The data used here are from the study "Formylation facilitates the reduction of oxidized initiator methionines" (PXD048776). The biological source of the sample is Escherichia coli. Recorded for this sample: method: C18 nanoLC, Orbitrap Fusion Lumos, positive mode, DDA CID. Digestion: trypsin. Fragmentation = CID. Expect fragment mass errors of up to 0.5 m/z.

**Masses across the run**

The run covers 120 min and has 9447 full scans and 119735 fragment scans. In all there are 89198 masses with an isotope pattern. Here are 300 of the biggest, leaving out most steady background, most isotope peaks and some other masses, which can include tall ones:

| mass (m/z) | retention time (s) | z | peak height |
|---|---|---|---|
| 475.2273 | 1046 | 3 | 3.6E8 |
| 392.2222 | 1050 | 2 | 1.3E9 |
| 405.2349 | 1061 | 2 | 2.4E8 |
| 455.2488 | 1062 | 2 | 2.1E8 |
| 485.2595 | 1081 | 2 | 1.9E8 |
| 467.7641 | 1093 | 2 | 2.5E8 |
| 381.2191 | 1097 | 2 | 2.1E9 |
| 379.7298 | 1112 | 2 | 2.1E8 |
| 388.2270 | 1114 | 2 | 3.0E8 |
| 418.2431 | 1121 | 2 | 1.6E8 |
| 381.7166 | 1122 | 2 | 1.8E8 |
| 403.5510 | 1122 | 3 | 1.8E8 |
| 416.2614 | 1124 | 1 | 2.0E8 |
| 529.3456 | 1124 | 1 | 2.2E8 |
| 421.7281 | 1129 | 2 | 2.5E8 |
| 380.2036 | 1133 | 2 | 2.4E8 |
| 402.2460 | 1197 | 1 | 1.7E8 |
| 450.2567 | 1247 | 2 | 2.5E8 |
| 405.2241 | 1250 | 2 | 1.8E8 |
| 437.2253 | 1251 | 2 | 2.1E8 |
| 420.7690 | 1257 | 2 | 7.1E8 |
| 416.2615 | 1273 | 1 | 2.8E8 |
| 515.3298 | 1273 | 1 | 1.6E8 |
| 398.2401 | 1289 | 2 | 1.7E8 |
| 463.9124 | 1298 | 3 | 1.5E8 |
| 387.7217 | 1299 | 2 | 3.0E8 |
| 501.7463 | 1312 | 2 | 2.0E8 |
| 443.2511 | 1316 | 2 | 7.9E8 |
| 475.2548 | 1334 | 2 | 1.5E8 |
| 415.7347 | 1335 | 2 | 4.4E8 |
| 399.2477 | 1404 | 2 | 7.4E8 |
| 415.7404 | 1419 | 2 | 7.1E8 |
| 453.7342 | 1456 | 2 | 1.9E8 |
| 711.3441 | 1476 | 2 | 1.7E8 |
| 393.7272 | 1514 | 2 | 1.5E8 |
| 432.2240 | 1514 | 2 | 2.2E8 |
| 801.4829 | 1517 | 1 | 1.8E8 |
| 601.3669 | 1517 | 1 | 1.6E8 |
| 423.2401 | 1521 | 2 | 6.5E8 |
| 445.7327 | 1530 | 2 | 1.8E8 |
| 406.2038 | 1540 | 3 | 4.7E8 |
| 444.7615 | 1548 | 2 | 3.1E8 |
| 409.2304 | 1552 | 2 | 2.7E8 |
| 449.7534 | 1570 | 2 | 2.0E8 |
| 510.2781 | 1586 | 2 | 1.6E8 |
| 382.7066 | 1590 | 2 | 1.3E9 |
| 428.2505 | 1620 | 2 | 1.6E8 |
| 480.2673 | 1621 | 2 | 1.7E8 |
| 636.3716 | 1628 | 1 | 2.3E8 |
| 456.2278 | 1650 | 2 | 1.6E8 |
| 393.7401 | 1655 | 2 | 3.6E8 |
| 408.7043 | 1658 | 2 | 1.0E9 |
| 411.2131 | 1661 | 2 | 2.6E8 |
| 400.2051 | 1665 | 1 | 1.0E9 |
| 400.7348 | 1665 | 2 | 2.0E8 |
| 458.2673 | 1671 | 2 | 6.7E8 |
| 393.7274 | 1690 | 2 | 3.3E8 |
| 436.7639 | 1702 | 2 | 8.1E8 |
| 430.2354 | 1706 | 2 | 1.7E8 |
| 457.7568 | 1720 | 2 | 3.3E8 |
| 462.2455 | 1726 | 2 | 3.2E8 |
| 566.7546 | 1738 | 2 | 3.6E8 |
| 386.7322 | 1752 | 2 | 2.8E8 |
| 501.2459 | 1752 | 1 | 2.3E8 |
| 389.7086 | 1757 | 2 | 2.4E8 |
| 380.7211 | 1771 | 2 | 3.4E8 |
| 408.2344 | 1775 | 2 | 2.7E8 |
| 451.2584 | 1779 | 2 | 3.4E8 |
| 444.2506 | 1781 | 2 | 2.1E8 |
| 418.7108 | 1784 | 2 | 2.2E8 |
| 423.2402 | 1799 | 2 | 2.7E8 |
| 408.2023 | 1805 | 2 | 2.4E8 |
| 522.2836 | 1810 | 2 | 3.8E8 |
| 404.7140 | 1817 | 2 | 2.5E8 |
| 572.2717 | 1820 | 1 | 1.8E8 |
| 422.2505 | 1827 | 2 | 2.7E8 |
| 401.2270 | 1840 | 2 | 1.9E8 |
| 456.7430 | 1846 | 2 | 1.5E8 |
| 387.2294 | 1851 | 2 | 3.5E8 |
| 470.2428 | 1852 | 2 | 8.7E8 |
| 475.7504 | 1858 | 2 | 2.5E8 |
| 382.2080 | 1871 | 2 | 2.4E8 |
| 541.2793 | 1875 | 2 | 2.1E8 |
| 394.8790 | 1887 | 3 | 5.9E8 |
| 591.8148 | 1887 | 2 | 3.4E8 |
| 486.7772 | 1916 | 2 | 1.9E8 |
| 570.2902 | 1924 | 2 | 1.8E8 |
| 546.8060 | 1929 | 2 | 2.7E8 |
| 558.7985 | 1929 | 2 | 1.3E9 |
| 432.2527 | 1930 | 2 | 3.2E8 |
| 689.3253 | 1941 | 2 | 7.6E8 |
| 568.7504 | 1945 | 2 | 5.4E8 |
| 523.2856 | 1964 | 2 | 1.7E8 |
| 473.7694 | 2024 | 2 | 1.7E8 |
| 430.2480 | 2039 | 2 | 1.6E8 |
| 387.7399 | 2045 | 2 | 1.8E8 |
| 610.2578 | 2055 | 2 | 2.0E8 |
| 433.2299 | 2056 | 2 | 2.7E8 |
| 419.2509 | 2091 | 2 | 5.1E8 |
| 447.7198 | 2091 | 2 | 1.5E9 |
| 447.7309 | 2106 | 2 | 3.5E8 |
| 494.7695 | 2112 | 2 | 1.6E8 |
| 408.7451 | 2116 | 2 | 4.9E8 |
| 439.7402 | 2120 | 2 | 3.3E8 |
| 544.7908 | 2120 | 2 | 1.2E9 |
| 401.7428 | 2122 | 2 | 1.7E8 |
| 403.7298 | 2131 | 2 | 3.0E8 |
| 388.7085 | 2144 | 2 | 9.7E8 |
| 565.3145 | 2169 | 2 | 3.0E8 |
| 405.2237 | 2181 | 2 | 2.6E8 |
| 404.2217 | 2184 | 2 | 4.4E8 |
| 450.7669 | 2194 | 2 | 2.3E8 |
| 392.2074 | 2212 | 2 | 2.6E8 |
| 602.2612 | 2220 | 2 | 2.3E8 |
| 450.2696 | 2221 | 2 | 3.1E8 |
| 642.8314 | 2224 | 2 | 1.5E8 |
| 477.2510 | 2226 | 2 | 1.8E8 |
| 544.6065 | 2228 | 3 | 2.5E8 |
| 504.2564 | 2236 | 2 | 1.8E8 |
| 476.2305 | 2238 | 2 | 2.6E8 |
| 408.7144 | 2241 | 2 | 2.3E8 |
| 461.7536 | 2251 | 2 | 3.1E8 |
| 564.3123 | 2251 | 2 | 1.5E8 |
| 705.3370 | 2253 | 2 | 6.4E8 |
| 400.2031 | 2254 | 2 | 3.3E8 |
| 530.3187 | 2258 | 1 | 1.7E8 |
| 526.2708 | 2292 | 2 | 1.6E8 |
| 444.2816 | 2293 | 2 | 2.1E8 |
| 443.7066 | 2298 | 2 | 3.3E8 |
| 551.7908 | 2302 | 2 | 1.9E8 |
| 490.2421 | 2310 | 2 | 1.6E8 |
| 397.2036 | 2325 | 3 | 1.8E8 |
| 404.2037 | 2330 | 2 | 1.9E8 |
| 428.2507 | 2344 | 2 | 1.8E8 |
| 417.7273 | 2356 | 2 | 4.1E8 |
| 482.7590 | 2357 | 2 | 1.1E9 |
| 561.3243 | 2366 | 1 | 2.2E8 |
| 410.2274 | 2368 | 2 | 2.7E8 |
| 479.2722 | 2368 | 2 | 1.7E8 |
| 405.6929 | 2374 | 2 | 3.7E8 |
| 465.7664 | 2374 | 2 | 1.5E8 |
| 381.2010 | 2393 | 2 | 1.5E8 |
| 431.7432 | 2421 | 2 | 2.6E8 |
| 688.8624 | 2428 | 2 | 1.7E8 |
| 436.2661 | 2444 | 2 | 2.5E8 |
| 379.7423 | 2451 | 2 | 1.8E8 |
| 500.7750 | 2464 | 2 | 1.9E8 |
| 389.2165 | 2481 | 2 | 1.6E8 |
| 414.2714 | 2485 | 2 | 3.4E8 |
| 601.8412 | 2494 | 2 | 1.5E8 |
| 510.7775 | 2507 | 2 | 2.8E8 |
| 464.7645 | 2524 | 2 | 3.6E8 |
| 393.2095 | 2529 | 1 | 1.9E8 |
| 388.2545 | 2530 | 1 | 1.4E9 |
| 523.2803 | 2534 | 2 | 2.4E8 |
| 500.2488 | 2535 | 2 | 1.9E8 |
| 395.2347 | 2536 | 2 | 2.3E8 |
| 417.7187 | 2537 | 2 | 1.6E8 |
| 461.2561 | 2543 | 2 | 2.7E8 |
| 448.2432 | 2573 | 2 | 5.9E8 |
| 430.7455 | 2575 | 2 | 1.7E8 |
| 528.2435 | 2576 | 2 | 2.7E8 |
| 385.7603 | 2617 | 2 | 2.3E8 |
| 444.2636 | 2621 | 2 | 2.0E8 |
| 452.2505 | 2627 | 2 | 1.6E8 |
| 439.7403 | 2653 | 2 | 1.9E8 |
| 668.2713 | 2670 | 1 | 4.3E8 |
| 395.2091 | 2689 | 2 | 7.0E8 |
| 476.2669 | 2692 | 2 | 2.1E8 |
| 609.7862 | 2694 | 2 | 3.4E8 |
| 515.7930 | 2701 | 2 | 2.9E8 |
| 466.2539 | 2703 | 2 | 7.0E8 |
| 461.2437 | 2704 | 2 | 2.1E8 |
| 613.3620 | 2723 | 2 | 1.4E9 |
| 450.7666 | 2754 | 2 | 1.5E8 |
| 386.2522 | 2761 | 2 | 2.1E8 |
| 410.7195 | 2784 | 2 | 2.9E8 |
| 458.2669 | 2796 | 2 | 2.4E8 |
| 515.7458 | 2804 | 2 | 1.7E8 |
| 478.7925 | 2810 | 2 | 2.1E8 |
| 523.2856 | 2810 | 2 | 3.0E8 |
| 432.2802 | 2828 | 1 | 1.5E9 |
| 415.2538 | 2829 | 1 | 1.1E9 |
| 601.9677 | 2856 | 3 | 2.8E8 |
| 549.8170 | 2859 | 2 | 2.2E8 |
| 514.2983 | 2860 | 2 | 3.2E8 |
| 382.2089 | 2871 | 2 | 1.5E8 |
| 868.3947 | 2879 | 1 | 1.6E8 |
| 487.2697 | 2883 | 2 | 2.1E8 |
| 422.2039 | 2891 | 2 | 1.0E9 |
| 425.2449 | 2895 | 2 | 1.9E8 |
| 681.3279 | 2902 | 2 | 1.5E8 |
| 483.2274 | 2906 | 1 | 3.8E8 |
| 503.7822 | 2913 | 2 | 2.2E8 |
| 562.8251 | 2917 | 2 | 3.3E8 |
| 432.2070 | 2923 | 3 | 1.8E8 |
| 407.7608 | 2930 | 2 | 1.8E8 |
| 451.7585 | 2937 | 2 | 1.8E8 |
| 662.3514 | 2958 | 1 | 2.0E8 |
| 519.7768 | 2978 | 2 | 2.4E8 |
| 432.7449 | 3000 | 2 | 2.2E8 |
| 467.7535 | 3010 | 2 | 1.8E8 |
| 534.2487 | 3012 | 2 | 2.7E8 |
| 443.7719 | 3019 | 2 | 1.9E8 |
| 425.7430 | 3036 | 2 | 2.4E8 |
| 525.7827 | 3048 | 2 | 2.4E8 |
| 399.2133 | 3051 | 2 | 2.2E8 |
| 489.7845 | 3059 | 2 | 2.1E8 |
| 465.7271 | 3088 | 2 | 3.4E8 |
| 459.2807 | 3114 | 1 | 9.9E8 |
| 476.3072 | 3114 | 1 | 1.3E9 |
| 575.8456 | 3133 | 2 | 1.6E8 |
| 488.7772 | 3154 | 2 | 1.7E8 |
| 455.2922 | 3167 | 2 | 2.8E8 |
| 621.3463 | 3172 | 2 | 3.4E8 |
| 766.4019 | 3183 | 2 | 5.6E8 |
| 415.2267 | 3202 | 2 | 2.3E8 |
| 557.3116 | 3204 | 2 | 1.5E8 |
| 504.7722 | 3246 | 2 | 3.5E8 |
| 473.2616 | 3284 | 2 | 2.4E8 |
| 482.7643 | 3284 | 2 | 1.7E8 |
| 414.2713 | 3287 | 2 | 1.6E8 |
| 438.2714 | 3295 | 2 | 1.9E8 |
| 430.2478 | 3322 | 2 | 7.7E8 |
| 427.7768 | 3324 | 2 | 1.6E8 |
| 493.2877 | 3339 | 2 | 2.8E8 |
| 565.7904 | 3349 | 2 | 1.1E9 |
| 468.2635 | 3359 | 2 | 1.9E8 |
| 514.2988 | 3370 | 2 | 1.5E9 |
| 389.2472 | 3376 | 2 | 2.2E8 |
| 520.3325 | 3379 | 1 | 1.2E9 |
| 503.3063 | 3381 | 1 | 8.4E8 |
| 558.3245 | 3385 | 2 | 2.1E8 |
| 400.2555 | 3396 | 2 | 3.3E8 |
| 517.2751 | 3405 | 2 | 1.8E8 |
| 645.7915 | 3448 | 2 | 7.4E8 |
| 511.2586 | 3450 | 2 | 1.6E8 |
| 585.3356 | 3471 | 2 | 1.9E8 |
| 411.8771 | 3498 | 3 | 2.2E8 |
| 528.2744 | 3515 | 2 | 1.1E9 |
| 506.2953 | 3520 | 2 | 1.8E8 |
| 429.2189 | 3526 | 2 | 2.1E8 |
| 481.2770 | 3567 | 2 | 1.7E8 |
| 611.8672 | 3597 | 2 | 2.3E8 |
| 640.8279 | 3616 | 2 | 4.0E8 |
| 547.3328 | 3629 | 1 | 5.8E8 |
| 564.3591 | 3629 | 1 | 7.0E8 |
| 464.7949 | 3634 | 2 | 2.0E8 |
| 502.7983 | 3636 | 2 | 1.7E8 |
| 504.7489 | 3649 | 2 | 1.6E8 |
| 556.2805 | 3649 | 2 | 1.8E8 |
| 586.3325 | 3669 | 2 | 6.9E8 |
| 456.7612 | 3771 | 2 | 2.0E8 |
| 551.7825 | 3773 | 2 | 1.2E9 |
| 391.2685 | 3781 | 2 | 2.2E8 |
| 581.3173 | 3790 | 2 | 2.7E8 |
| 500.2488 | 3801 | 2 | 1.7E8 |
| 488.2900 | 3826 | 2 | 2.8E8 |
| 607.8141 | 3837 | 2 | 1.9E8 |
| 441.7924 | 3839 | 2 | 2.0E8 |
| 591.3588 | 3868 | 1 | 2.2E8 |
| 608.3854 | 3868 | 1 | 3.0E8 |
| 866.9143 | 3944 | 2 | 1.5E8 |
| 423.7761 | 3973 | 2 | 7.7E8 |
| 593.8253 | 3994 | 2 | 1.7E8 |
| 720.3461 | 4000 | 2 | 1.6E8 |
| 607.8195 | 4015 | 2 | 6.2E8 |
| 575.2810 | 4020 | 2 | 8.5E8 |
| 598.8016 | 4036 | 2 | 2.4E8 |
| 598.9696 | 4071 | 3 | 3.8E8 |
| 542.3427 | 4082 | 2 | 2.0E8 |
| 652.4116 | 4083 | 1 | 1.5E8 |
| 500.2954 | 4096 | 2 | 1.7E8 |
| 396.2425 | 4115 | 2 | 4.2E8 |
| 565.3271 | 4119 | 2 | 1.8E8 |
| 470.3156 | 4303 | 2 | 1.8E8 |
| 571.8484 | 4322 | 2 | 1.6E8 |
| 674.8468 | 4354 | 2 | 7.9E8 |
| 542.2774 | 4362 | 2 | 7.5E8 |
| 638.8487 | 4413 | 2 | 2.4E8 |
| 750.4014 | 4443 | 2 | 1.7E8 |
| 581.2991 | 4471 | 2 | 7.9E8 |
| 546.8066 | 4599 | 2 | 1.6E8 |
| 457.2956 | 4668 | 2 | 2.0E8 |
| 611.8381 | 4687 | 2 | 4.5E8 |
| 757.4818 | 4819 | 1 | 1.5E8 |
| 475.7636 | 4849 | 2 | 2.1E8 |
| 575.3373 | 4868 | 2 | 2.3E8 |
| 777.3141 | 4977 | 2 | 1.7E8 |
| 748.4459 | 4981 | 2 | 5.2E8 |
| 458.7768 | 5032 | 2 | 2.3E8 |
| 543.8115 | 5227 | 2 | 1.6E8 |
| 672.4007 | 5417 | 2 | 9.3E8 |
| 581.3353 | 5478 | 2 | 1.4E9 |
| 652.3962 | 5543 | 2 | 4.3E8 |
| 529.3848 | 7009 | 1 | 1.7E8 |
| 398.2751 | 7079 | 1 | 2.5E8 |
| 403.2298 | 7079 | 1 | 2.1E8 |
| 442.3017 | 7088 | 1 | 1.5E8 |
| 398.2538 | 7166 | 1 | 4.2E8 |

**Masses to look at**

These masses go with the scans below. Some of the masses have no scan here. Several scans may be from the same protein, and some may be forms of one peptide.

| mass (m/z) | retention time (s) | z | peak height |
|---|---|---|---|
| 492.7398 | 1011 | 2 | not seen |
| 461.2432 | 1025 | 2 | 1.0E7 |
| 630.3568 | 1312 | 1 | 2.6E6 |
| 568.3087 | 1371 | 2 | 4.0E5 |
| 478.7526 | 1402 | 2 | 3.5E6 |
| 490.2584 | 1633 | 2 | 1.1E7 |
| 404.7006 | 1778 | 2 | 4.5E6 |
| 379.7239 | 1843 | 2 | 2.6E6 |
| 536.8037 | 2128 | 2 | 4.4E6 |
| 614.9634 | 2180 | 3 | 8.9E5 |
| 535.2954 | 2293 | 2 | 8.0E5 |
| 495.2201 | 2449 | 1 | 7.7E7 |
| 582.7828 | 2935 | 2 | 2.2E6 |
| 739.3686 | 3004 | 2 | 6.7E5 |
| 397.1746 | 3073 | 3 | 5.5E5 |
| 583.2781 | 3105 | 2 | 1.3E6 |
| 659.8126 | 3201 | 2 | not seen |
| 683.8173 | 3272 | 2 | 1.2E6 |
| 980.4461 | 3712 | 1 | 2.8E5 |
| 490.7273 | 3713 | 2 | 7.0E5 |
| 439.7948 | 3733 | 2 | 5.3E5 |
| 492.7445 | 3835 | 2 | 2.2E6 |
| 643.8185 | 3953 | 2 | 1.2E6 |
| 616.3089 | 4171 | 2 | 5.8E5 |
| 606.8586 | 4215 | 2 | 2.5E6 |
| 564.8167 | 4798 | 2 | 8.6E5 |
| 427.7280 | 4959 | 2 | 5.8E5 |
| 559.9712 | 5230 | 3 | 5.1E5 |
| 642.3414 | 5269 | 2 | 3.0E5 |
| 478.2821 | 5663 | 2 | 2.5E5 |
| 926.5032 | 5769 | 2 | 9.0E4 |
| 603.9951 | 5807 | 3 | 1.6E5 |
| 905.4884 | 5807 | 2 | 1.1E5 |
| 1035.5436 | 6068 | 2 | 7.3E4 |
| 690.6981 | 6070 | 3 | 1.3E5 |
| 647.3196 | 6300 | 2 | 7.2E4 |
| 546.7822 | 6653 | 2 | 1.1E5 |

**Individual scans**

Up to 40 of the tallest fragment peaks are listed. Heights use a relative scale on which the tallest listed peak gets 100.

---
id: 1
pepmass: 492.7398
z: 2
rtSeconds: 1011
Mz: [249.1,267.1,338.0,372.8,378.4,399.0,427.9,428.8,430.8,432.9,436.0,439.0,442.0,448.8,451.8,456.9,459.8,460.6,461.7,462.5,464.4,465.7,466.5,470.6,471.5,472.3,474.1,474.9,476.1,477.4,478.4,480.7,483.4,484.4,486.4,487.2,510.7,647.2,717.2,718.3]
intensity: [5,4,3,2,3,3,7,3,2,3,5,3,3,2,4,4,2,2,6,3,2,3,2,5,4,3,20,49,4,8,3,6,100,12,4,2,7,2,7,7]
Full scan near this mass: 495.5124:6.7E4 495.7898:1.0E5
Assignment: EHAGSAHFK at M+1 - 30%
From: Putative xanthine dehydrogenase FAD-binding subunit XdhB (xdhB, Q46800), if the peptide is right
Fragment matches: 249.1 is b2-H2O | 267.1 is b2 | 338.0 is b3 | 483.4 is precursor-H2O 2+

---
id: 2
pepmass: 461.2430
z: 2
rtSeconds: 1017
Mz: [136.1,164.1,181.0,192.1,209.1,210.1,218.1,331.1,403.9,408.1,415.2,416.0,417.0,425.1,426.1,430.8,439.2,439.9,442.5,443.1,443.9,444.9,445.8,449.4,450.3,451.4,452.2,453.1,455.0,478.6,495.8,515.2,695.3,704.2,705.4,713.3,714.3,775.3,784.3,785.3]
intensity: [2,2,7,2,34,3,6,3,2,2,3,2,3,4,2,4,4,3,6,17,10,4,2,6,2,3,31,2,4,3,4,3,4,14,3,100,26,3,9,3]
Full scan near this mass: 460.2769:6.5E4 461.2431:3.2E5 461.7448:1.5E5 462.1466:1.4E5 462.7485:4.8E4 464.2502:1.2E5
Assignment: HAPTPAEAK - 99%
From: DNA gyrase subunit A (gyrA, P0AES4)
Fragment matches: 181.0 is a2 | 209.1 is b2 | 218.1 is y2 | 452.2 is precursor-H2O 2+ | 515.2 is y5 | 695.3 is y7-H2O | 704.2 is b7 | 705.4 is b7 M+1 | 713.3 is y7 | 714.3 is y7 M+1 | 775.3 is b8 | 784.3 is y8 | 785.3 is y8 M+1

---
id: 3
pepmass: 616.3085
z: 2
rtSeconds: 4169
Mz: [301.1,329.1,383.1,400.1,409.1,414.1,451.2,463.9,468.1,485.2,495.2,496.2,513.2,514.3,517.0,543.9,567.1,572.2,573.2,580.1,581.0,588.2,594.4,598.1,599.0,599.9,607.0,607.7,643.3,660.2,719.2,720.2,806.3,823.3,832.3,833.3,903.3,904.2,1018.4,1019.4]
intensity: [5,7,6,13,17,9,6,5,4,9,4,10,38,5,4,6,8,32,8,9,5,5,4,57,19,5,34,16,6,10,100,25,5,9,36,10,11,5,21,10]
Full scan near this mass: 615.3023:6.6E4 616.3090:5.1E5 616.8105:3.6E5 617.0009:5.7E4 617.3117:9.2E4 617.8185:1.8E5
Assignment: VNDAIFYYAR - 99%
From: Macrolide export protein MacA (macA, P64176)
Fragment matches: 301.1 is a3 | 329.1 is b3 | 383.1 is b4-NH3 | 400.1 is b4 | 409.1 is y3 | 485.2 is a5 | 495.2 is b5-H2O | 496.2 is b5-NH3 | 513.2 is b5 | 514.3 is b5 M+1 | 572.2 is y4 | 573.2 is y4 M+1 | 607.0 is precursor-H2O 2+ | 643.3 is b6-NH3 | 660.2 is b6 | 719.2 is y5 | 720.2 is y5 M+1 | 806.3 is b7-NH3 | 823.3 is b7 | 832.3 is y6 | 833.3 is y6 M+1 | 903.3 is y7 | 904.2 is y7 M+1 | 1018.4 is y8 | 1019.4 is y8 M+1

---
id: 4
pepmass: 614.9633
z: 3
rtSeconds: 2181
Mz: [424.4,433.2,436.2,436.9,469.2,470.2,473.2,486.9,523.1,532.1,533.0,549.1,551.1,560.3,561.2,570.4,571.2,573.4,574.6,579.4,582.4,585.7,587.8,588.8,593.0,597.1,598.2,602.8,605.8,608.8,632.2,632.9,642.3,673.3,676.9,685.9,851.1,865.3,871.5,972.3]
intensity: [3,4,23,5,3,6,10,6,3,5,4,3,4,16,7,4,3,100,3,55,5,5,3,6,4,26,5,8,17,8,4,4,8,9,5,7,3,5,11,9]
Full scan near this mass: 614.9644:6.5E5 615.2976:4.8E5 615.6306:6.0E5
Assignment: AADSC(+57.02)H(+15.99)VSQPTLSGQIR - 35%
From: Hydrogen peroxide-inducible genes activator (oxyR, P0ACQ6), if the peptide is right
Fragment matches: 436.2 is y8 2+ | 473.2 is y4 | 560.3 is y5 | 561.2 is y5 M+1 | 642.3 is b12 2+ | 673.3 is y6 | 685.9 is b13 2+ | 871.5 is y8 | 972.3 is b9

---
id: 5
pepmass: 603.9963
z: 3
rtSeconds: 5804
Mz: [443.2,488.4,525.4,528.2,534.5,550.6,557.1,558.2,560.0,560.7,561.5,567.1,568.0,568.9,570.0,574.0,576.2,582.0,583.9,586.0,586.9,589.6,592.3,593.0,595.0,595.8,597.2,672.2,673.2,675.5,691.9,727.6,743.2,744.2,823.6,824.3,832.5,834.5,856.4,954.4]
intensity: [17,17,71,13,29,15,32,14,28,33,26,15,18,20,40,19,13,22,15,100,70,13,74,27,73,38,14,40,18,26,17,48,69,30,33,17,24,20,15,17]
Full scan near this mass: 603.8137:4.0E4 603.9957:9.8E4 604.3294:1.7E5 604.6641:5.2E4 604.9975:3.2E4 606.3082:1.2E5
Assignment: AATLADAINLLADNPQAK - 90%
From: Putative xanthine dehydrogenase FAD-binding subunit XdhB (xdhB, Q46800)
Fragment matches: 443.2 is y4 | 534.5 is b11 2+ | 557.1 is y5 | 558.2 is y5 M+1 | 560.7 is b12-H2O 2+ | 570.0 is b12 2+ | 672.2 is y6 | 673.2 is y6 M+1 | 675.5 is b14-H2O 2+ | 691.9 is y13 2+ | 727.6 is y14 2+ | 743.2 is y7 | 744.2 is y7 M+1 | 823.6 is b17-H2O 2+ | 832.5 is b17 2+ | 834.5 is y16 2+ | 856.4 is y8 | 954.4 is b10

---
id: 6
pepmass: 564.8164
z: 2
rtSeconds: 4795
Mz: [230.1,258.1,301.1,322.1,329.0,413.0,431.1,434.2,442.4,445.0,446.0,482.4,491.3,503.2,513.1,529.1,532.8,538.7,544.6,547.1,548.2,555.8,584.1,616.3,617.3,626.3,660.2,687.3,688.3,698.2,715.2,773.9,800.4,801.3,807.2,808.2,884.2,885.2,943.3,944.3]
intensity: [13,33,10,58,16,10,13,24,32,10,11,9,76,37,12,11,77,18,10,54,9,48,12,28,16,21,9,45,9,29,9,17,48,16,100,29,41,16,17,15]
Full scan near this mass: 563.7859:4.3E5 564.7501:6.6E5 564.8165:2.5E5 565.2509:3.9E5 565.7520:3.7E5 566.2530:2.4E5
Assignment: NN(+0.98)VLALGDLAK - 55%; else N(+0.98)NVLALGDLAK - 45%
The fragments leave the site open.
From: Probable hydrolase YcaC (ycaC, P21367)
Fragment matches, assuming the first: 230.1 is b2 | 301.1 is a3 | 329.0 is b3 | 446.0 is y4 | 503.2 is y5 | 513.1 is b5 | 555.8 is precursor-H2O 2+ | 616.3 is y6 | 626.3 is b6 | 687.3 is y7 | 688.3 is y7 M+1 | 800.4 is y8 | 801.3 is y8 M+1

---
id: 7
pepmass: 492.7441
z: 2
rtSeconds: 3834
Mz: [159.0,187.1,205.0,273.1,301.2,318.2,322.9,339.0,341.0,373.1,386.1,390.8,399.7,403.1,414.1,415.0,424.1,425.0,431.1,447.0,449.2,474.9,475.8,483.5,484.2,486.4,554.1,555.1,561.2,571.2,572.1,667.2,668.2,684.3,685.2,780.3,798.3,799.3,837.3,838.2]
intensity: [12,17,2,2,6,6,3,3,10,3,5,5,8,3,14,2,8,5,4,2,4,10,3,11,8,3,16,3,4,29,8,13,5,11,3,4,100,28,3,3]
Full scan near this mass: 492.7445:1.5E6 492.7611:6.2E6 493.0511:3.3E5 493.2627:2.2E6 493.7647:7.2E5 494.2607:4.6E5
Assignment: FGLLEM(+31.99)SR - 85%
From: Ribonuclease E (rne, P21513)
Fragment matches: 187.1 is b2-H2O | 205.0 is b2 | 318.2 is b3 | 390.8 is y6 2+ | 403.1 is a4 | 425.0 is y3 | 431.1 is b4 | 483.5 is precursor-H2O 2+ | 554.1 is y4 | 555.1 is y4 M+1 | 667.2 is y5 | 668.2 is y5 M+1 | 780.3 is y6 | 837.3 is y7

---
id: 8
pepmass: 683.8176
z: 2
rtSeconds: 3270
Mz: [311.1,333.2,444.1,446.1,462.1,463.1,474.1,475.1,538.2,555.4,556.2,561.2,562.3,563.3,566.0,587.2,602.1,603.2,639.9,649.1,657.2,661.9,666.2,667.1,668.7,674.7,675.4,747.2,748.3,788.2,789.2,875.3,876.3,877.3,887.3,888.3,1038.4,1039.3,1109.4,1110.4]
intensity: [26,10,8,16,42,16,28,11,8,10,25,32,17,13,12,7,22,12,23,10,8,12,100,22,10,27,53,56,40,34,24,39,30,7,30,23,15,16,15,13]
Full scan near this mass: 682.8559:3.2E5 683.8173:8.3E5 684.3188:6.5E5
Assignment: EQAYQWVEEGK - 99%
From: ADP-ribose pyrophosphatase (nudF, P83843)
Fragment matches: 311.1 is b3-H2O | 333.2 is y3 | 444.1 is y4-H2O | 462.1 is y4 | 463.1 is y4 M+1 | 474.1 is b4-H2O | 555.4 is y9 2+ | 561.2 is y5 | 602.1 is b5-H2O | 674.7 is precursor-H2O 2+ | 747.2 is y6 | 788.2 is b6-H2O | 875.3 is y7 | 887.3 is b7-H2O | 1038.4 is y8 | 1109.4 is y9 | 1110.4 is y9 M+1

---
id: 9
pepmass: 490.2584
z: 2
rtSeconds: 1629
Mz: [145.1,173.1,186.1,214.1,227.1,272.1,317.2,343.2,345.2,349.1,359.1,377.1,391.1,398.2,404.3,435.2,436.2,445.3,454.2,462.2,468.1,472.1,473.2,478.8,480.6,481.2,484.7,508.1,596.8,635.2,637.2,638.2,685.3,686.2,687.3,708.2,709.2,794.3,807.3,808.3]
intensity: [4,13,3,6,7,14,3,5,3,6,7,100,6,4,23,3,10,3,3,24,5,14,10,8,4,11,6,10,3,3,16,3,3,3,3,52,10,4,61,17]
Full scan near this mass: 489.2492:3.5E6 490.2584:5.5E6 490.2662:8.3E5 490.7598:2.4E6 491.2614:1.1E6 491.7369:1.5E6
Assignment: TAVAEYPTK - 99%
From: DNA gyrase subunit A (gyrA, P0AES4)
Fragment matches: 145.1 is a2 | 173.1 is b2 | 272.1 is b3 | 343.2 is b4 | 345.2 is y3 | 404.3 is y7 2+ | 454.2 is b5-H2O | 472.1 is b5 | 481.2 is precursor-H2O 2+ | 508.1 is y4 | 635.2 is b6 | 637.2 is y5 | 638.2 is y5 M+1 | 708.2 is y6 | 709.2 is y6 M+1 | 807.3 is y7 | 808.3 is y7 M+1

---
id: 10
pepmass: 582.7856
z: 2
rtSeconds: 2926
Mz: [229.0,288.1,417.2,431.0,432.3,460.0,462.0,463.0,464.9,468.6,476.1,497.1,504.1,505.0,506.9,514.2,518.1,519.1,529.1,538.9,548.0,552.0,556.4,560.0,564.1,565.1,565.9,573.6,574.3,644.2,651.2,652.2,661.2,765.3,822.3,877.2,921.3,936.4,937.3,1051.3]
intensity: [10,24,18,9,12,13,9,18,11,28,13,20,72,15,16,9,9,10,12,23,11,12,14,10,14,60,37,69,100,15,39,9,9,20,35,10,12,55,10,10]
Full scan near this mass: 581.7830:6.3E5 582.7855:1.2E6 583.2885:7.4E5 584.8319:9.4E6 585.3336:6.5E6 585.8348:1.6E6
Assignment: LDNGNFSELR - 99%
From: Putative xanthine dehydrogenase FAD-binding subunit XdhB (xdhB, Q46800)
Fragment matches: 229.0 is b2 | 288.1 is y2 | 417.2 is y3 | 468.6 is y8 2+ | 497.1 is b5-NH3 | 504.1 is y4 | 505.0 is y4 M+1 | 514.2 is b5 | 573.6 is precursor-H2O 2+ | 644.2 is b6-NH3 | 651.2 is y5 | 652.2 is y5 M+1 | 661.2 is b6 | 765.3 is y6 | 822.3 is y7 | 877.2 is b8 | 936.4 is y8 | 937.3 is y8 M+1 | 1051.3 is y9

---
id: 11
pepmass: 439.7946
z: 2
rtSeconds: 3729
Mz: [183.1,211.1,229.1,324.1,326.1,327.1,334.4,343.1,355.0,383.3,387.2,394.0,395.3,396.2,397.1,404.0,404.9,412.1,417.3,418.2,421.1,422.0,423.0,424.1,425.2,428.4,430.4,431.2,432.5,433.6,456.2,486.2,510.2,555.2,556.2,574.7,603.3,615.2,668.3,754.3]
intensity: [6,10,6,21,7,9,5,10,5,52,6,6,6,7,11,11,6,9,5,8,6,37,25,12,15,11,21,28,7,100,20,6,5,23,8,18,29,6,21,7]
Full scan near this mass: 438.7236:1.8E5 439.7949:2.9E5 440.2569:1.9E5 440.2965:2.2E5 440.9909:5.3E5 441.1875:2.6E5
Assignment: LPIVIPAR - 99%
From: L-lysine 2,3-aminomutase (epmB, P39280)
Fragment matches: 183.1 is a2 | 211.1 is b2 | 324.1 is b3 | 326.1 is y3-NH3 | 343.1 is y3 | 383.3 is y7 2+ | 456.2 is y4 | 555.2 is y5 | 556.2 is y5 M+1 | 615.2 is b6-H2O | 668.3 is y6

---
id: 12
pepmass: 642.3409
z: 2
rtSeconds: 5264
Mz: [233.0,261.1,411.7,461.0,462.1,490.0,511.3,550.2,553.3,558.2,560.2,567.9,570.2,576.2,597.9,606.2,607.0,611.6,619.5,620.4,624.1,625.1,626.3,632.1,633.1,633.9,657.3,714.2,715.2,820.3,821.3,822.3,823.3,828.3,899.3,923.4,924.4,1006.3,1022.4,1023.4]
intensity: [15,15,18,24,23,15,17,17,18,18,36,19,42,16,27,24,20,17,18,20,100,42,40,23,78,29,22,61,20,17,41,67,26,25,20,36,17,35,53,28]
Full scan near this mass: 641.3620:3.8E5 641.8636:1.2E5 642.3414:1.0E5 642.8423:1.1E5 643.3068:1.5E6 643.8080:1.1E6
Assignment: TALVANPWQLGN - 50%
From: DNA gyrase subunit A (gyrA, P0AES4), if the peptide is right
Fragment matches: 553.3 is b6-NH3 | 570.2 is b6 | 633.1 is precursor-H2O 2+ | 714.2 is y6 | 715.2 is y6 M+1 | 828.3 is y7 | 899.3 is y8

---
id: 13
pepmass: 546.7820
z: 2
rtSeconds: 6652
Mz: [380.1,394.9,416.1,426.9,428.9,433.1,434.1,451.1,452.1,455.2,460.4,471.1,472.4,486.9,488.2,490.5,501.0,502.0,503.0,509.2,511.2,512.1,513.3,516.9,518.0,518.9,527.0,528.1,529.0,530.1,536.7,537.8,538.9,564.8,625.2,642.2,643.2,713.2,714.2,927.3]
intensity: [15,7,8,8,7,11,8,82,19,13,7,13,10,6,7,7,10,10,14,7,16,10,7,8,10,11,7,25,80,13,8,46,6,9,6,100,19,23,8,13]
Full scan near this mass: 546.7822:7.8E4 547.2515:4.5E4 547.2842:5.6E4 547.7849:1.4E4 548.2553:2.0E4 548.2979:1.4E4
Assignment: NDIEGLATLF - 99%
From: Probable hydrolase YcaC (ycaC, P21367)
Fragment matches: 380.1 is y3 | 433.1 is y4-H2O | 451.1 is y4 | 452.1 is y4 M+1 | 455.2 is b4-NH3 | 511.2 is b5-H2O | 529.0 is b5 | 530.1 is b5 M+1 | 537.8 is precursor-H2O 2+ | 625.2 is b6-NH3 | 642.2 is b6 | 643.2 is b6 M+1 | 713.2 is b7 | 714.2 is b7 M+1 | 927.3 is b9

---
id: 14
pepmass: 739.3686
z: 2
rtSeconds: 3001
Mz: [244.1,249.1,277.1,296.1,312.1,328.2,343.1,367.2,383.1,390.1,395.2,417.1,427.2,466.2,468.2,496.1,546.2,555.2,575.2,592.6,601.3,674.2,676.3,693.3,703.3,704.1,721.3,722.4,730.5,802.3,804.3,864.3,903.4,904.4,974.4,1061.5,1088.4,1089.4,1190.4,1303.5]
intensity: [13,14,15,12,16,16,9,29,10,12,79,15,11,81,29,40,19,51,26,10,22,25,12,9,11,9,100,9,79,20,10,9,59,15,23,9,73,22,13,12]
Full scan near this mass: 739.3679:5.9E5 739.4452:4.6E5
Assignment: M(+31.99)LINATQQEELR - 90%
From: Ribonuclease E (rne, P21513)
Fragment matches: 249.1 is a2 | 277.1 is b2 | 390.1 is b3 | 417.1 is y3 | 546.2 is y4 | 575.2 is b5 | 601.3 is y10 2+ | 674.2 is y5 | 676.3 is b6 | 730.5 is precursor-H2O 2+ | 802.3 is y6 | 804.3 is b7 | 903.4 is y7 | 904.4 is y7 M+1 | 974.4 is y8 | 1061.5 is b9 | 1088.4 is y9 | 1089.4 is y9 M+1 | 1190.4 is b10 | 1303.5 is b11

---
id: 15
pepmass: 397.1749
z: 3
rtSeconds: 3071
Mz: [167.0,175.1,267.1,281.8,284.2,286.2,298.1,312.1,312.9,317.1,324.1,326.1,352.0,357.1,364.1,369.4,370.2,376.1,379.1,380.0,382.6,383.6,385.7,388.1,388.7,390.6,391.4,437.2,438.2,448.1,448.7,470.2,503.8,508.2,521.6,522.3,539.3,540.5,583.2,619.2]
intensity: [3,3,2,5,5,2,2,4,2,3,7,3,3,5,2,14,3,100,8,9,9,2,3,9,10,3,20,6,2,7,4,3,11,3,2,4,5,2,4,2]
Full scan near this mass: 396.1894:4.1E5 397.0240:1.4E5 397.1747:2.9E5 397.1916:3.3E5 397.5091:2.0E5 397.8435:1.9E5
Assignment: M(+15.99)FDFASYHR - 99%
From: Putative xanthine dehydrogenase FAD-binding subunit XdhB (xdhB, Q46800)
Fragment matches: 175.1 is y1 | 267.1 is a2 | 281.8 is y4 2+ | 312.1 is y2 | 391.4 is precursor-H2O 3+

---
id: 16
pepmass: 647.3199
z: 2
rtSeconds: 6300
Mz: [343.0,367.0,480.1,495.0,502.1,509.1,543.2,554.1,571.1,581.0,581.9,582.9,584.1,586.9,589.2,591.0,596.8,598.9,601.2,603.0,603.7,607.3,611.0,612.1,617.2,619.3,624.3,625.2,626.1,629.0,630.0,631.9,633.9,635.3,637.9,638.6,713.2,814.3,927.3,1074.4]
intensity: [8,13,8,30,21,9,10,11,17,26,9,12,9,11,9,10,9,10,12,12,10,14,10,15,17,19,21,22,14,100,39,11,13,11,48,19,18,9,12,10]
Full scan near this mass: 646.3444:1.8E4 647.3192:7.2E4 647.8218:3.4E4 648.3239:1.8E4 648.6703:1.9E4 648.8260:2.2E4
Against scan 13, this peptide measures about 201.08 Da heavier. The peaks in common include scan 13's b7 and b9. Moved by the same mass: scan 13's y3 to 581.0 (y5 here).
Assignment: NDIEGLATLFSN - 75%
From: Probable hydrolase YcaC (ycaC, P21367), if the peptide is right
Fragment matches: 343.0 is b3 | 367.0 is y3 | 480.1 is y4 | 581.0 is y5 | 581.9 is y5 M+1 | 624.3 is b6-H2O | 625.2 is b6-NH3 | 635.3 is y6-NH3 | 637.9 is precursor-H2O 2+ | 713.2 is b7 | 814.3 is b8 | 927.3 is b9 | 1074.4 is b10

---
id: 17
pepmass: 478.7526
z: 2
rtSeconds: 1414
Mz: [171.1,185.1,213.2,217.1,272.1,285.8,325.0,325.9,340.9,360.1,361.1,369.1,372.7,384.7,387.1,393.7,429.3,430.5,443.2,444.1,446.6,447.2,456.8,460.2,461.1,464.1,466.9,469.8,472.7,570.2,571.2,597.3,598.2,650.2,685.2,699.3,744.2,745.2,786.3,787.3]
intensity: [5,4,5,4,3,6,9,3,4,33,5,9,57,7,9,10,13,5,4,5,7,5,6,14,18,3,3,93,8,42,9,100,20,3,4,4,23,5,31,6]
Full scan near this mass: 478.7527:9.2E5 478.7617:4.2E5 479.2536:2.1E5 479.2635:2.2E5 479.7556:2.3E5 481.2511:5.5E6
Assignment: VLM(+15.99)PNNPR - 99%
From: Ribonuclease E (rne, P21513)
Fragment matches: 185.1 is a2 | 213.2 is b2 | 272.1 is y2 | 360.1 is b3 | 361.1 is b3 M+1 | 369.1 is y3-NH3 | 372.7 is y6 2+ | 429.3 is y7 2+ | 469.8 is precursor-H2O 2+ | 597.3 is y5 | 598.2 is y5 M+1 | 685.2 is b6 | 744.2 is y6 | 745.2 is y6 M+1

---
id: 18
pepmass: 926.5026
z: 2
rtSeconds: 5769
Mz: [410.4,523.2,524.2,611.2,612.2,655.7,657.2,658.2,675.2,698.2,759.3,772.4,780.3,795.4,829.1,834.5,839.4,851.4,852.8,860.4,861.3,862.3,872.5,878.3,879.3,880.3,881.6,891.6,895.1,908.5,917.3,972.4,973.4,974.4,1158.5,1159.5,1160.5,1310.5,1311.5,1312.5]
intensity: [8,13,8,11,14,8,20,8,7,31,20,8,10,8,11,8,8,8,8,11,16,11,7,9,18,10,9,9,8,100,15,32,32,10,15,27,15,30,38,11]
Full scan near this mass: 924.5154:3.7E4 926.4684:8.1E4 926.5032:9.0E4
Assignment: NVLTIPLSALGDPVGDNR at M+1 - 60%
From: Macrolide export protein MacA (macA, P64176), if the peptide is right
Fragment matches: 410.4 is b4-H2O | 523.2 is b5-H2O | 655.7 is y13 2+ | 657.2 is y6 | 658.2 is y6 M+1 | 772.4 is y7 | 829.1 is y8 | 1310.5 is y13

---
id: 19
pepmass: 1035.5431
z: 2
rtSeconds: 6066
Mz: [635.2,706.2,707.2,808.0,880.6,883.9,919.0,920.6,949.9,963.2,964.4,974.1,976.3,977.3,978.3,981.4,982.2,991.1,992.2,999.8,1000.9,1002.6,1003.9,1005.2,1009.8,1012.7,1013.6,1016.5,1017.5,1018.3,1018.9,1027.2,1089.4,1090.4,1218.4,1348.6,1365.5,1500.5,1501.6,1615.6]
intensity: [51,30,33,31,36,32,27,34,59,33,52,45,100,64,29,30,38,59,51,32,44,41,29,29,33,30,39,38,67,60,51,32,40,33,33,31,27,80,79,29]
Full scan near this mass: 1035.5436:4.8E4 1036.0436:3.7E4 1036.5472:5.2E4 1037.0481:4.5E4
Assignment: TALVANPWQLGNVAAM(+15.99)LER - 90%
From: DNA gyrase subunit A (gyrA, P0AES4)
Fragment matches: 635.2 is y5 | 706.2 is y6 | 808.0 is y14 2+ | 919.0 is y8 | 976.3 is y9 | 977.3 is y9 M+1 | 981.4 is b9 | 1089.4 is y10 | 1090.4 is y10 M+1 | 1500.5 is y13 | 1501.6 is y13 M+1

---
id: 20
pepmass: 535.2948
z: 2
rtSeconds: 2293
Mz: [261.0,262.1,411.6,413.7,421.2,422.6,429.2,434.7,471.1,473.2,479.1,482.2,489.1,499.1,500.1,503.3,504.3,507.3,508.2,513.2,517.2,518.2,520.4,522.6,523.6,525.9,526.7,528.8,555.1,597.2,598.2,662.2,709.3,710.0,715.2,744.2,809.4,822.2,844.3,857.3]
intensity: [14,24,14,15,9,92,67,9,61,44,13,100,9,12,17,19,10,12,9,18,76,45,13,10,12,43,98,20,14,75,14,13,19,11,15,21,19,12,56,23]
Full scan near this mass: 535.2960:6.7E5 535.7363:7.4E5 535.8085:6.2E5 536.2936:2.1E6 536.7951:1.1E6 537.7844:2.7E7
Relative to scan 17, this peptide measures about 113.08 Da heavier. The peaks in common include that scan's y5, y6 and y7 2+. Moved by the same mass: that scan's b3 to 473.2 (b4 here).
Assignment: LVLM(+15.99)PNNPR - 99%
From: Ribonuclease E (rne, P21513)
Fragment matches: 429.2 is y7 2+ | 473.2 is b4 | 500.1 is y4 | 525.9 is precursor-H2O 2+ | 597.2 is y5 | 598.2 is y5 M+1 | 744.2 is y6 | 857.3 is y7

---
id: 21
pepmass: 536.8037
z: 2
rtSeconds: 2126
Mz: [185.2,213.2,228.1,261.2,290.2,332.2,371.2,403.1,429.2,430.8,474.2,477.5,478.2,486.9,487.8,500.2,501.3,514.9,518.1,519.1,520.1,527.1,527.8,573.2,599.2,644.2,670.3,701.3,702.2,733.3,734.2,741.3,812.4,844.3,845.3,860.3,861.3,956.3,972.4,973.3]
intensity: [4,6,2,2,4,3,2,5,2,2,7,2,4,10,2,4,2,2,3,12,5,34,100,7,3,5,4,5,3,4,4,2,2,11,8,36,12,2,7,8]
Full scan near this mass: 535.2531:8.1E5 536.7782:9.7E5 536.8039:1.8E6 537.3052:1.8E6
Assignment: VISEAVAAAGGK - 99%
From: Putative xanthine dehydrogenase FAD-binding subunit XdhB (xdhB, Q46800)
Fragment matches: 185.2 is a2 | 213.2 is b2 | 261.2 is y3 | 332.2 is y4 | 403.1 is y5 | 429.2 is b4 | 430.8 is y10 2+ | 474.2 is y6 | 486.9 is y11 2+ | 500.2 is b5 | 527.8 is precursor-H2O 2+ | 573.2 is y7 | 599.2 is b6 | 644.2 is y8 | 670.3 is b7 | 741.3 is b8 | 812.4 is b9 | 860.3 is y10 | 861.3 is y10 M+1

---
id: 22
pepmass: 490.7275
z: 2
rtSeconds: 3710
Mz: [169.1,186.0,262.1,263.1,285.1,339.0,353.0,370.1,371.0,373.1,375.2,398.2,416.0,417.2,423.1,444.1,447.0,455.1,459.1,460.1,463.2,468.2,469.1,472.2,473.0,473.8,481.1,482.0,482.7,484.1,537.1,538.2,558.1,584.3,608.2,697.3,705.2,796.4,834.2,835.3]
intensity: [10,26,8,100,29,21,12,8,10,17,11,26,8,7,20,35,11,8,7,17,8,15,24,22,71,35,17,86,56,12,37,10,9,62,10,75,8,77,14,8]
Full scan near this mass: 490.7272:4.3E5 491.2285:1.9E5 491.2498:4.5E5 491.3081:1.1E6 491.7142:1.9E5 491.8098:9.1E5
Assignment: (-17.03)-QFNANFEK - 99%
From: Periplasmic chaperone Spy (spy, Q8XDZ4)
Fragment matches: 373.1 is b3 | 423.1 is y3 | 444.1 is b4 | 482.0 is precursor-H2O 2+ | 482.7 is precursor-NH3 2+ | 537.1 is y4 | 538.2 is y4 M+1 | 558.1 is b5 | 608.2 is y5 | 705.2 is b6 | 834.2 is b7 | 835.3 is b7 M+1

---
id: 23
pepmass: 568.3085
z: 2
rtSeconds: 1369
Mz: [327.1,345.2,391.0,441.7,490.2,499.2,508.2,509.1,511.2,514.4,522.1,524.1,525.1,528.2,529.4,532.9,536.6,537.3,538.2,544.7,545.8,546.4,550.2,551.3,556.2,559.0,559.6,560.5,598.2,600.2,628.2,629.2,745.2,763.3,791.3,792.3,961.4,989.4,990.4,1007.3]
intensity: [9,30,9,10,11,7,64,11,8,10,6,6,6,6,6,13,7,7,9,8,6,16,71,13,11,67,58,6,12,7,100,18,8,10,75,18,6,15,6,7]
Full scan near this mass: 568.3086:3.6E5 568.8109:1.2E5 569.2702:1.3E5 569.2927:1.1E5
Against scan 9, this peptide measures about 156.10 Da heavier. Shared peaks include that scan's y3 and y4. Shifted by that mass: scan 9's b4 to 499.2 (b5 here), b5 to 628.2 (b6 here), b6 to 791.3 (b7 here).
Assignment: RTAVAEYPTK - 98%
From: DNA gyrase subunit A (gyrA, P0AES4)
Fragment matches: 327.1 is y3-H2O | 345.2 is y3 | 490.2 is y4-H2O or y9 2+ | 499.2 is b5 | 508.2 is y4 | 509.1 is y4 M+1 | 559.0 is precursor-H2O 2+ | 600.2 is a6 | 628.2 is b6 | 629.2 is b6 M+1 | 763.3 is a7 | 791.3 is b7 | 792.3 is b7 M+1 | 989.4 is b9 | 990.4 is b9 M+1

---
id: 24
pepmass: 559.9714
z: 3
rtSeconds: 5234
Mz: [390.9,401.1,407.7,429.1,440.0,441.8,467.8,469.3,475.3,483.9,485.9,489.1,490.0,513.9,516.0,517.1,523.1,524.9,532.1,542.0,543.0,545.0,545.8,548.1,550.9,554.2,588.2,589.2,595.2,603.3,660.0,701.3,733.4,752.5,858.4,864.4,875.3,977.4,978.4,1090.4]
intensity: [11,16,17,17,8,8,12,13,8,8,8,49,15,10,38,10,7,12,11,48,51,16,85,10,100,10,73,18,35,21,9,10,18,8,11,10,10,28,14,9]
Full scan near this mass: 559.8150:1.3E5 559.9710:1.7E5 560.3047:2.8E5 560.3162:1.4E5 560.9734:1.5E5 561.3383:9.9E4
Assignment: VLFTQAGM(+15.99)LLVDQAR - 99%
From: Hydrogen peroxide-inducible genes activator (oxyR, P0ACQ6)
Fragment matches: 407.7 is y7 2+ | 489.1 is y4 | 490.0 is y4 M+1 | 545.8 is b10 2+ | 554.2 is precursor-H2O 3+ | 588.2 is y5 | 595.2 is b11 2+ | 660.0 is y12 2+ | 701.3 is y6 | 733.4 is y13 2+ | 752.5 is b14 2+ | 864.4 is b8 | 977.4 is b9 | 978.4 is b9 M+1 | 1090.4 is b10

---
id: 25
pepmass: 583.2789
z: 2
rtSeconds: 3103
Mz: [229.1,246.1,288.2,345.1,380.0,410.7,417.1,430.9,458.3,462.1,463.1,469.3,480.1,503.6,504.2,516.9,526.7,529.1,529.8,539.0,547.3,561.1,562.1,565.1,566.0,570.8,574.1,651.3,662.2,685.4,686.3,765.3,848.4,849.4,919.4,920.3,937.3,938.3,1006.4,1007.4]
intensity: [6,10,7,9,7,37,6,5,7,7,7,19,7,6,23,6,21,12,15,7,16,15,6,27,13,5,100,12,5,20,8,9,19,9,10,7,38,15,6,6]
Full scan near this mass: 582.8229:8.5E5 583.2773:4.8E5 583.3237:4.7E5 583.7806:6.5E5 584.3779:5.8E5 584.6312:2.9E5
Compared with scan 10, this peptide measures about 0.99 Da heavier. The peaks in common include scan 10's b2, y2, y3, y4, y5 and y6.
Assignment: LDN(+0.98)GNFSELR - 95%
From: Putative xanthine dehydrogenase FAD-binding subunit XdhB (xdhB, Q46800)
Fragment matches: 229.1 is b2 | 288.2 is y2 | 417.1 is y3 | 469.3 is y8 2+ | 504.2 is y4 | 526.7 is y9 2+ | 574.1 is precursor-H2O 2+ | 651.3 is y5 | 662.2 is b6 | 765.3 is y6 | 919.4 is y8-H2O | 937.3 is y8 | 938.3 is y8 M+1

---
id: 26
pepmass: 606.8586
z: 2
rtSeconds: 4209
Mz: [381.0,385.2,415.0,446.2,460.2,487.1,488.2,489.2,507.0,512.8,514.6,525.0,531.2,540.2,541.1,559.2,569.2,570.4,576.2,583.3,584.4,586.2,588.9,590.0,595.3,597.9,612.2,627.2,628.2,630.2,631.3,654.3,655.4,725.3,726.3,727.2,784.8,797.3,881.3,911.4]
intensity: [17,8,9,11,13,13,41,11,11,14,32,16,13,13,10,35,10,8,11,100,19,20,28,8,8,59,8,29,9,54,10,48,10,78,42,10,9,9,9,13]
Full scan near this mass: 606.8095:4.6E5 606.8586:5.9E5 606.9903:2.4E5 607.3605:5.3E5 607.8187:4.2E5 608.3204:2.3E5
Assignment: LAFGVAAPTPIR - 99%
From: Putative xanthine dehydrogenase FAD-binding subunit XdhB (xdhB, Q46800)
Fragment matches: 385.2 is y3 | 460.2 is a5 | 488.2 is b5 | 489.2 is b5 M+1 | 514.6 is y10 2+ | 559.2 is b6 | 583.3 is y5 | 584.4 is y5 M+1 | 597.9 is precursor-H2O 2+ | 612.2 is b7-H2O | 630.2 is b7 | 631.3 is b7 M+1 | 654.3 is y6 | 655.4 is y6 M+1 | 725.3 is y7 | 726.3 is y7 M+1 | 881.3 is y9

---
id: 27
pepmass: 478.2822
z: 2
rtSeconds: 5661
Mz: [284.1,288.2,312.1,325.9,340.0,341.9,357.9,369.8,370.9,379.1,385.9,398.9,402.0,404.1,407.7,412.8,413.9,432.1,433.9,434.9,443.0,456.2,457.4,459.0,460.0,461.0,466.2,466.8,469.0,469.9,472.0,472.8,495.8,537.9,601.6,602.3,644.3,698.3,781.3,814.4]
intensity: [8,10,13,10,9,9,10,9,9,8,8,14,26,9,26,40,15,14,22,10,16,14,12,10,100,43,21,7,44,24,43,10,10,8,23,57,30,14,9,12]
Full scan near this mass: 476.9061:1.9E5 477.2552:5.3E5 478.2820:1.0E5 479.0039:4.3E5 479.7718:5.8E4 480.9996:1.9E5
Assignment: TPLDLQLR - 40%
From: L-lysine 2,3-aminomutase (epmB, P39280), if the peptide is right
Fragment matches: 284.1 is a3 | 288.2 is y2 | 312.1 is b3 | 379.1 is y6 2+ | 469.0 is precursor-H2O 2+ | 644.3 is y5 | 781.3 is b7

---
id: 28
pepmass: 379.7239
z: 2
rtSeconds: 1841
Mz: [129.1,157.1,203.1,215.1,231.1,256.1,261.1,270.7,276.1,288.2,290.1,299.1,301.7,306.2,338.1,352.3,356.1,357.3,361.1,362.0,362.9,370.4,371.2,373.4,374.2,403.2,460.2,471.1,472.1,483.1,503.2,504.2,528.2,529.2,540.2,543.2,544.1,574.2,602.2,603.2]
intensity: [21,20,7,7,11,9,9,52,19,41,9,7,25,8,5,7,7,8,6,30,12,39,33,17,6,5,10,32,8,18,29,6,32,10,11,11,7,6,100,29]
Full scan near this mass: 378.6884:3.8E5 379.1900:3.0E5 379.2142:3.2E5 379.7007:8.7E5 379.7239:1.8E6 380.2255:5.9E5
Assignment: GVVELNK - 65%
From: Uncharacterized protein YfdI (yfdI, P76507), if the peptide is right
Fragment matches: 129.1 is a2 or y1-H2O | 157.1 is b2 | 256.1 is b3 | 261.1 is y2 | 301.7 is y5 2+ | 370.4 is precursor-H2O 2+ | 374.2 is y3 | 503.2 is y4 | 504.2 is y4 M+1 | 602.2 is y5 | 603.2 is y5 M+1

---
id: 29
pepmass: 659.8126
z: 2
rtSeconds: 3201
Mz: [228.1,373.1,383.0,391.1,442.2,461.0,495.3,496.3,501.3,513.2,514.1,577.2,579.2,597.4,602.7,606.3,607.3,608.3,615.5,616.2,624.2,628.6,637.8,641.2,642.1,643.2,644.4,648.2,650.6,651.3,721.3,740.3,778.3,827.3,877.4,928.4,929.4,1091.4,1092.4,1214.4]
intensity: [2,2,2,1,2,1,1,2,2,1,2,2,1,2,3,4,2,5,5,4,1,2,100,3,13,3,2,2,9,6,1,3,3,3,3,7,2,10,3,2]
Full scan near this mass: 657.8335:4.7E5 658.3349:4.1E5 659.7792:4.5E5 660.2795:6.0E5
Assignment: NLM(+31.99)TSYDTLTK - 90%
From: Probable hydrolase YcaC (ycaC, P21367)
Fragment matches: 391.1 is b3 | 579.2 is b5 | 602.7 is y10 2+ | 650.6 is precursor-H2O 2+ | 740.3 is y6 | 827.3 is y7 | 928.4 is y8 | 929.4 is y8 M+1 | 1091.4 is y9 | 1092.4 is y9 M+1

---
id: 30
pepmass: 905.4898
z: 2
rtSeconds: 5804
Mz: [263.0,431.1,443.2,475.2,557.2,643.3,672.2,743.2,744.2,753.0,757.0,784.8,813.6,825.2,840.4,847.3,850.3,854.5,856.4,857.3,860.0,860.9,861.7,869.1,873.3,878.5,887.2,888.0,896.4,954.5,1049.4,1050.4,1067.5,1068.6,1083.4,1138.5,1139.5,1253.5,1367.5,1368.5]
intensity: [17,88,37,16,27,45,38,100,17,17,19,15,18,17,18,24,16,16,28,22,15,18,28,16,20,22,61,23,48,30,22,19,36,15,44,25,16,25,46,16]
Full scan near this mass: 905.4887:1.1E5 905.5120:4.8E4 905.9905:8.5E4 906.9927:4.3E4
Same neutral mass as scan 5, at another charge and at about the same time. Shared peaks include that scan's b10, y4, y5, y6, y7 and y8.
Assignment: AATLADAINLLADNPQAK - 90%
From: Putative xanthine dehydrogenase FAD-binding subunit XdhB (xdhB, Q46800)
Fragment matches: 443.2 is y4 | 557.2 is y5 | 672.2 is y6 | 743.2 is y7 | 744.2 is y7 M+1 | 856.4 is y8 | 860.9 is y17-H2O 2+ | 896.4 is precursor-H2O 2+ | 954.5 is b10 | 1049.4 is b11-H2O | 1067.5 is b11 | 1068.6 is b11 M+1 | 1083.4 is y10 | 1138.5 is b12 | 1139.5 is b12 M+1 | 1253.5 is b13 | 1367.5 is b14 | 1368.5 is b14 M+1

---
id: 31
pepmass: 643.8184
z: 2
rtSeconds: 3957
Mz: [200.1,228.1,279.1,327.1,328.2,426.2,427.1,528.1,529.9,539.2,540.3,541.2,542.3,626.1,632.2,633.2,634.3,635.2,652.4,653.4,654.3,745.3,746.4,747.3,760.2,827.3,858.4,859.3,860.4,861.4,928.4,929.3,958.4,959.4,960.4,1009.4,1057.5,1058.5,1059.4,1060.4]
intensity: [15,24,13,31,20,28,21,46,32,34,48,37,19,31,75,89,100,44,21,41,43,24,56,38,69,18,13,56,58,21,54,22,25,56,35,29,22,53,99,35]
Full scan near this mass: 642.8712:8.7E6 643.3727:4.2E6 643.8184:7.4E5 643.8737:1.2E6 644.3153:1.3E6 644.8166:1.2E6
Relative to scan 29, this peptide measures about 31.99 Da lighter. The peaks in common include scan 29's y7 and y8. Moved by the same mass: scan 29's y9 to 1059.4.
Assignment: NLMTSYDTLTK - 90%
From: Probable hydrolase YcaC (ycaC, P21367)
Fragment matches: 200.1 is a2 | 228.1 is b2 | 827.3 is y7 | 928.4 is y8 | 929.3 is y8 M+1 | 1059.4 is y9 | 1060.4 is y9 M+1

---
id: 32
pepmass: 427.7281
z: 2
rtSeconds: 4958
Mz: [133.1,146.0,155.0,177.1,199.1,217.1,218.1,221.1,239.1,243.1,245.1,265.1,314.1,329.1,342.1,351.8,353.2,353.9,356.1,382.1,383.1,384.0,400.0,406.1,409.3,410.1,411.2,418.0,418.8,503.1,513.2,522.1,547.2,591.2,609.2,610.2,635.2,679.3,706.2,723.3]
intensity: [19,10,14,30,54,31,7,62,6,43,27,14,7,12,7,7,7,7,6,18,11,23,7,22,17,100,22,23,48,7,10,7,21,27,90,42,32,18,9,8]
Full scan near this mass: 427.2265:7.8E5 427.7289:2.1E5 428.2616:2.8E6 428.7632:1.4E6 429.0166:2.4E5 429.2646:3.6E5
Assignment: none found

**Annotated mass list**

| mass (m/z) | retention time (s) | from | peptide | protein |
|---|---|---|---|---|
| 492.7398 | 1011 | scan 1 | EHAGSAHFK at M+1 (only a guess) | xdhB, if the peptide is right |
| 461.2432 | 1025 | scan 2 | HAPTPAEAK | gyrA |
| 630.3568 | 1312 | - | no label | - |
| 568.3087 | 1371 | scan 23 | RTAVAEYPTK | gyrA |
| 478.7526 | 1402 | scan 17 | VLM(+15.99)PNNPR | rne |
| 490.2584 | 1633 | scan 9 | TAVAEYPTK | gyrA |
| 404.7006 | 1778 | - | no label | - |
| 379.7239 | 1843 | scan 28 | GVVELNK (uncertain) | yfdI, if the peptide is right |
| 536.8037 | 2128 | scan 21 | VISEAVAAAGGK | xdhB |
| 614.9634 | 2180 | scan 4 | AADSC(+57.02)H(+15.99)VSQPTLSGQIR (only a guess) | oxyR, if the peptide is right |
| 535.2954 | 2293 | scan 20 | LVLM(+15.99)PNNPR | rne |
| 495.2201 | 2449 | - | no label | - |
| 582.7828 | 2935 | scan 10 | LDNGNFSELR | xdhB |
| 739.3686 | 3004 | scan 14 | M(+31.99)LINATQQEELR | rne |
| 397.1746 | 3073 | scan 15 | M(+15.99)FDFASYHR | xdhB |
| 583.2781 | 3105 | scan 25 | LDN(+0.98)GNFSELR | xdhB |
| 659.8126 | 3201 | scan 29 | NLM(+31.99)TSYDTLTK | ycaC |
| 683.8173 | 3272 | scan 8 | EQAYQWVEEGK | nudF |
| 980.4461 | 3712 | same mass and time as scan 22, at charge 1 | (-17.03)-QFNANFEK | spy |
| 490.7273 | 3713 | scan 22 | (-17.03)-QFNANFEK | spy |
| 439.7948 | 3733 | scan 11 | LPIVIPAR | epmB |
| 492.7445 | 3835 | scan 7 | FGLLEM(+31.99)SR | rne |
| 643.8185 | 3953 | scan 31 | NLMTSYDTLTK | ycaC |
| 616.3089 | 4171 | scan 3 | VNDAIFYYAR | macA |
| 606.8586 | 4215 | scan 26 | LAFGVAAPTPIR | xdhB |
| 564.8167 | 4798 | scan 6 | NN(+0.98)VLALGDLAK (site uncertain) | ycaC |
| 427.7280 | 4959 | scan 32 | no label | - |
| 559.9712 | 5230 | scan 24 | VLFTQAGM(+15.99)LLVDQAR | oxyR |
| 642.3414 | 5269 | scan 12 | TALVANPWQLGN (uncertain) | gyrA, if the peptide is right |
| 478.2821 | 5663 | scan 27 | TPLDLQLR (only a guess) | epmB, if the peptide is right |
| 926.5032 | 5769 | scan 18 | NVLTIPLSALGDPVGDNR at M+1 (uncertain) | macA, if the peptide is right |
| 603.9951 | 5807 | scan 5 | AATLADAINLLADNPQAK | xdhB |
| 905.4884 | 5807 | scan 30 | AATLADAINLLADNPQAK | xdhB |
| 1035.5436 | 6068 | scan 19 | TALVANPWQLGNVAAM(+15.99)LER | gyrA |
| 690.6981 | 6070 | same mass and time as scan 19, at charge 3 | TALVANPWQLGNVAAM(+15.99)LER | gyrA |
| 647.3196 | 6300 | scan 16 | NDIEGLATLFSN (uncertain) | ycaC, if the peptide is right |
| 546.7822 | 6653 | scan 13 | NDIEGLATLF | ycaC |

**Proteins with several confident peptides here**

- Scans 2, 9, 19 and 23: 4 peptides of DNA gyrase subunit A (gyrA, P0AES4). These scans cover residues 399-426 and 755-764 of its 875 residues. Scan 12 may belong here too.
- Scans 5, 10, 15, 21, 25, 26 and 30: 5 peptides of Putative xanthine dehydrogenase FAD-binding subunit XdhB (xdhB, Q46800). These scans cover residues 1-27, 205-226 and 279-290 of its 292 residues. Scan 1 may belong here too.
- Scans 6, 13, 29 and 31: 3 peptides of Probable hydrolase YcaC (ycaC, P21367). These scans cover residues 38-48, 178-187 and 196-206 of its 208 residues. Scan 16 may belong here too.
- Scans 7, 14, 17 and 20: 4 peptides of Ribonuclease E (rne, P21513). These scans cover residues 4-15, 127-135 and 382-389 of its 1061 residues.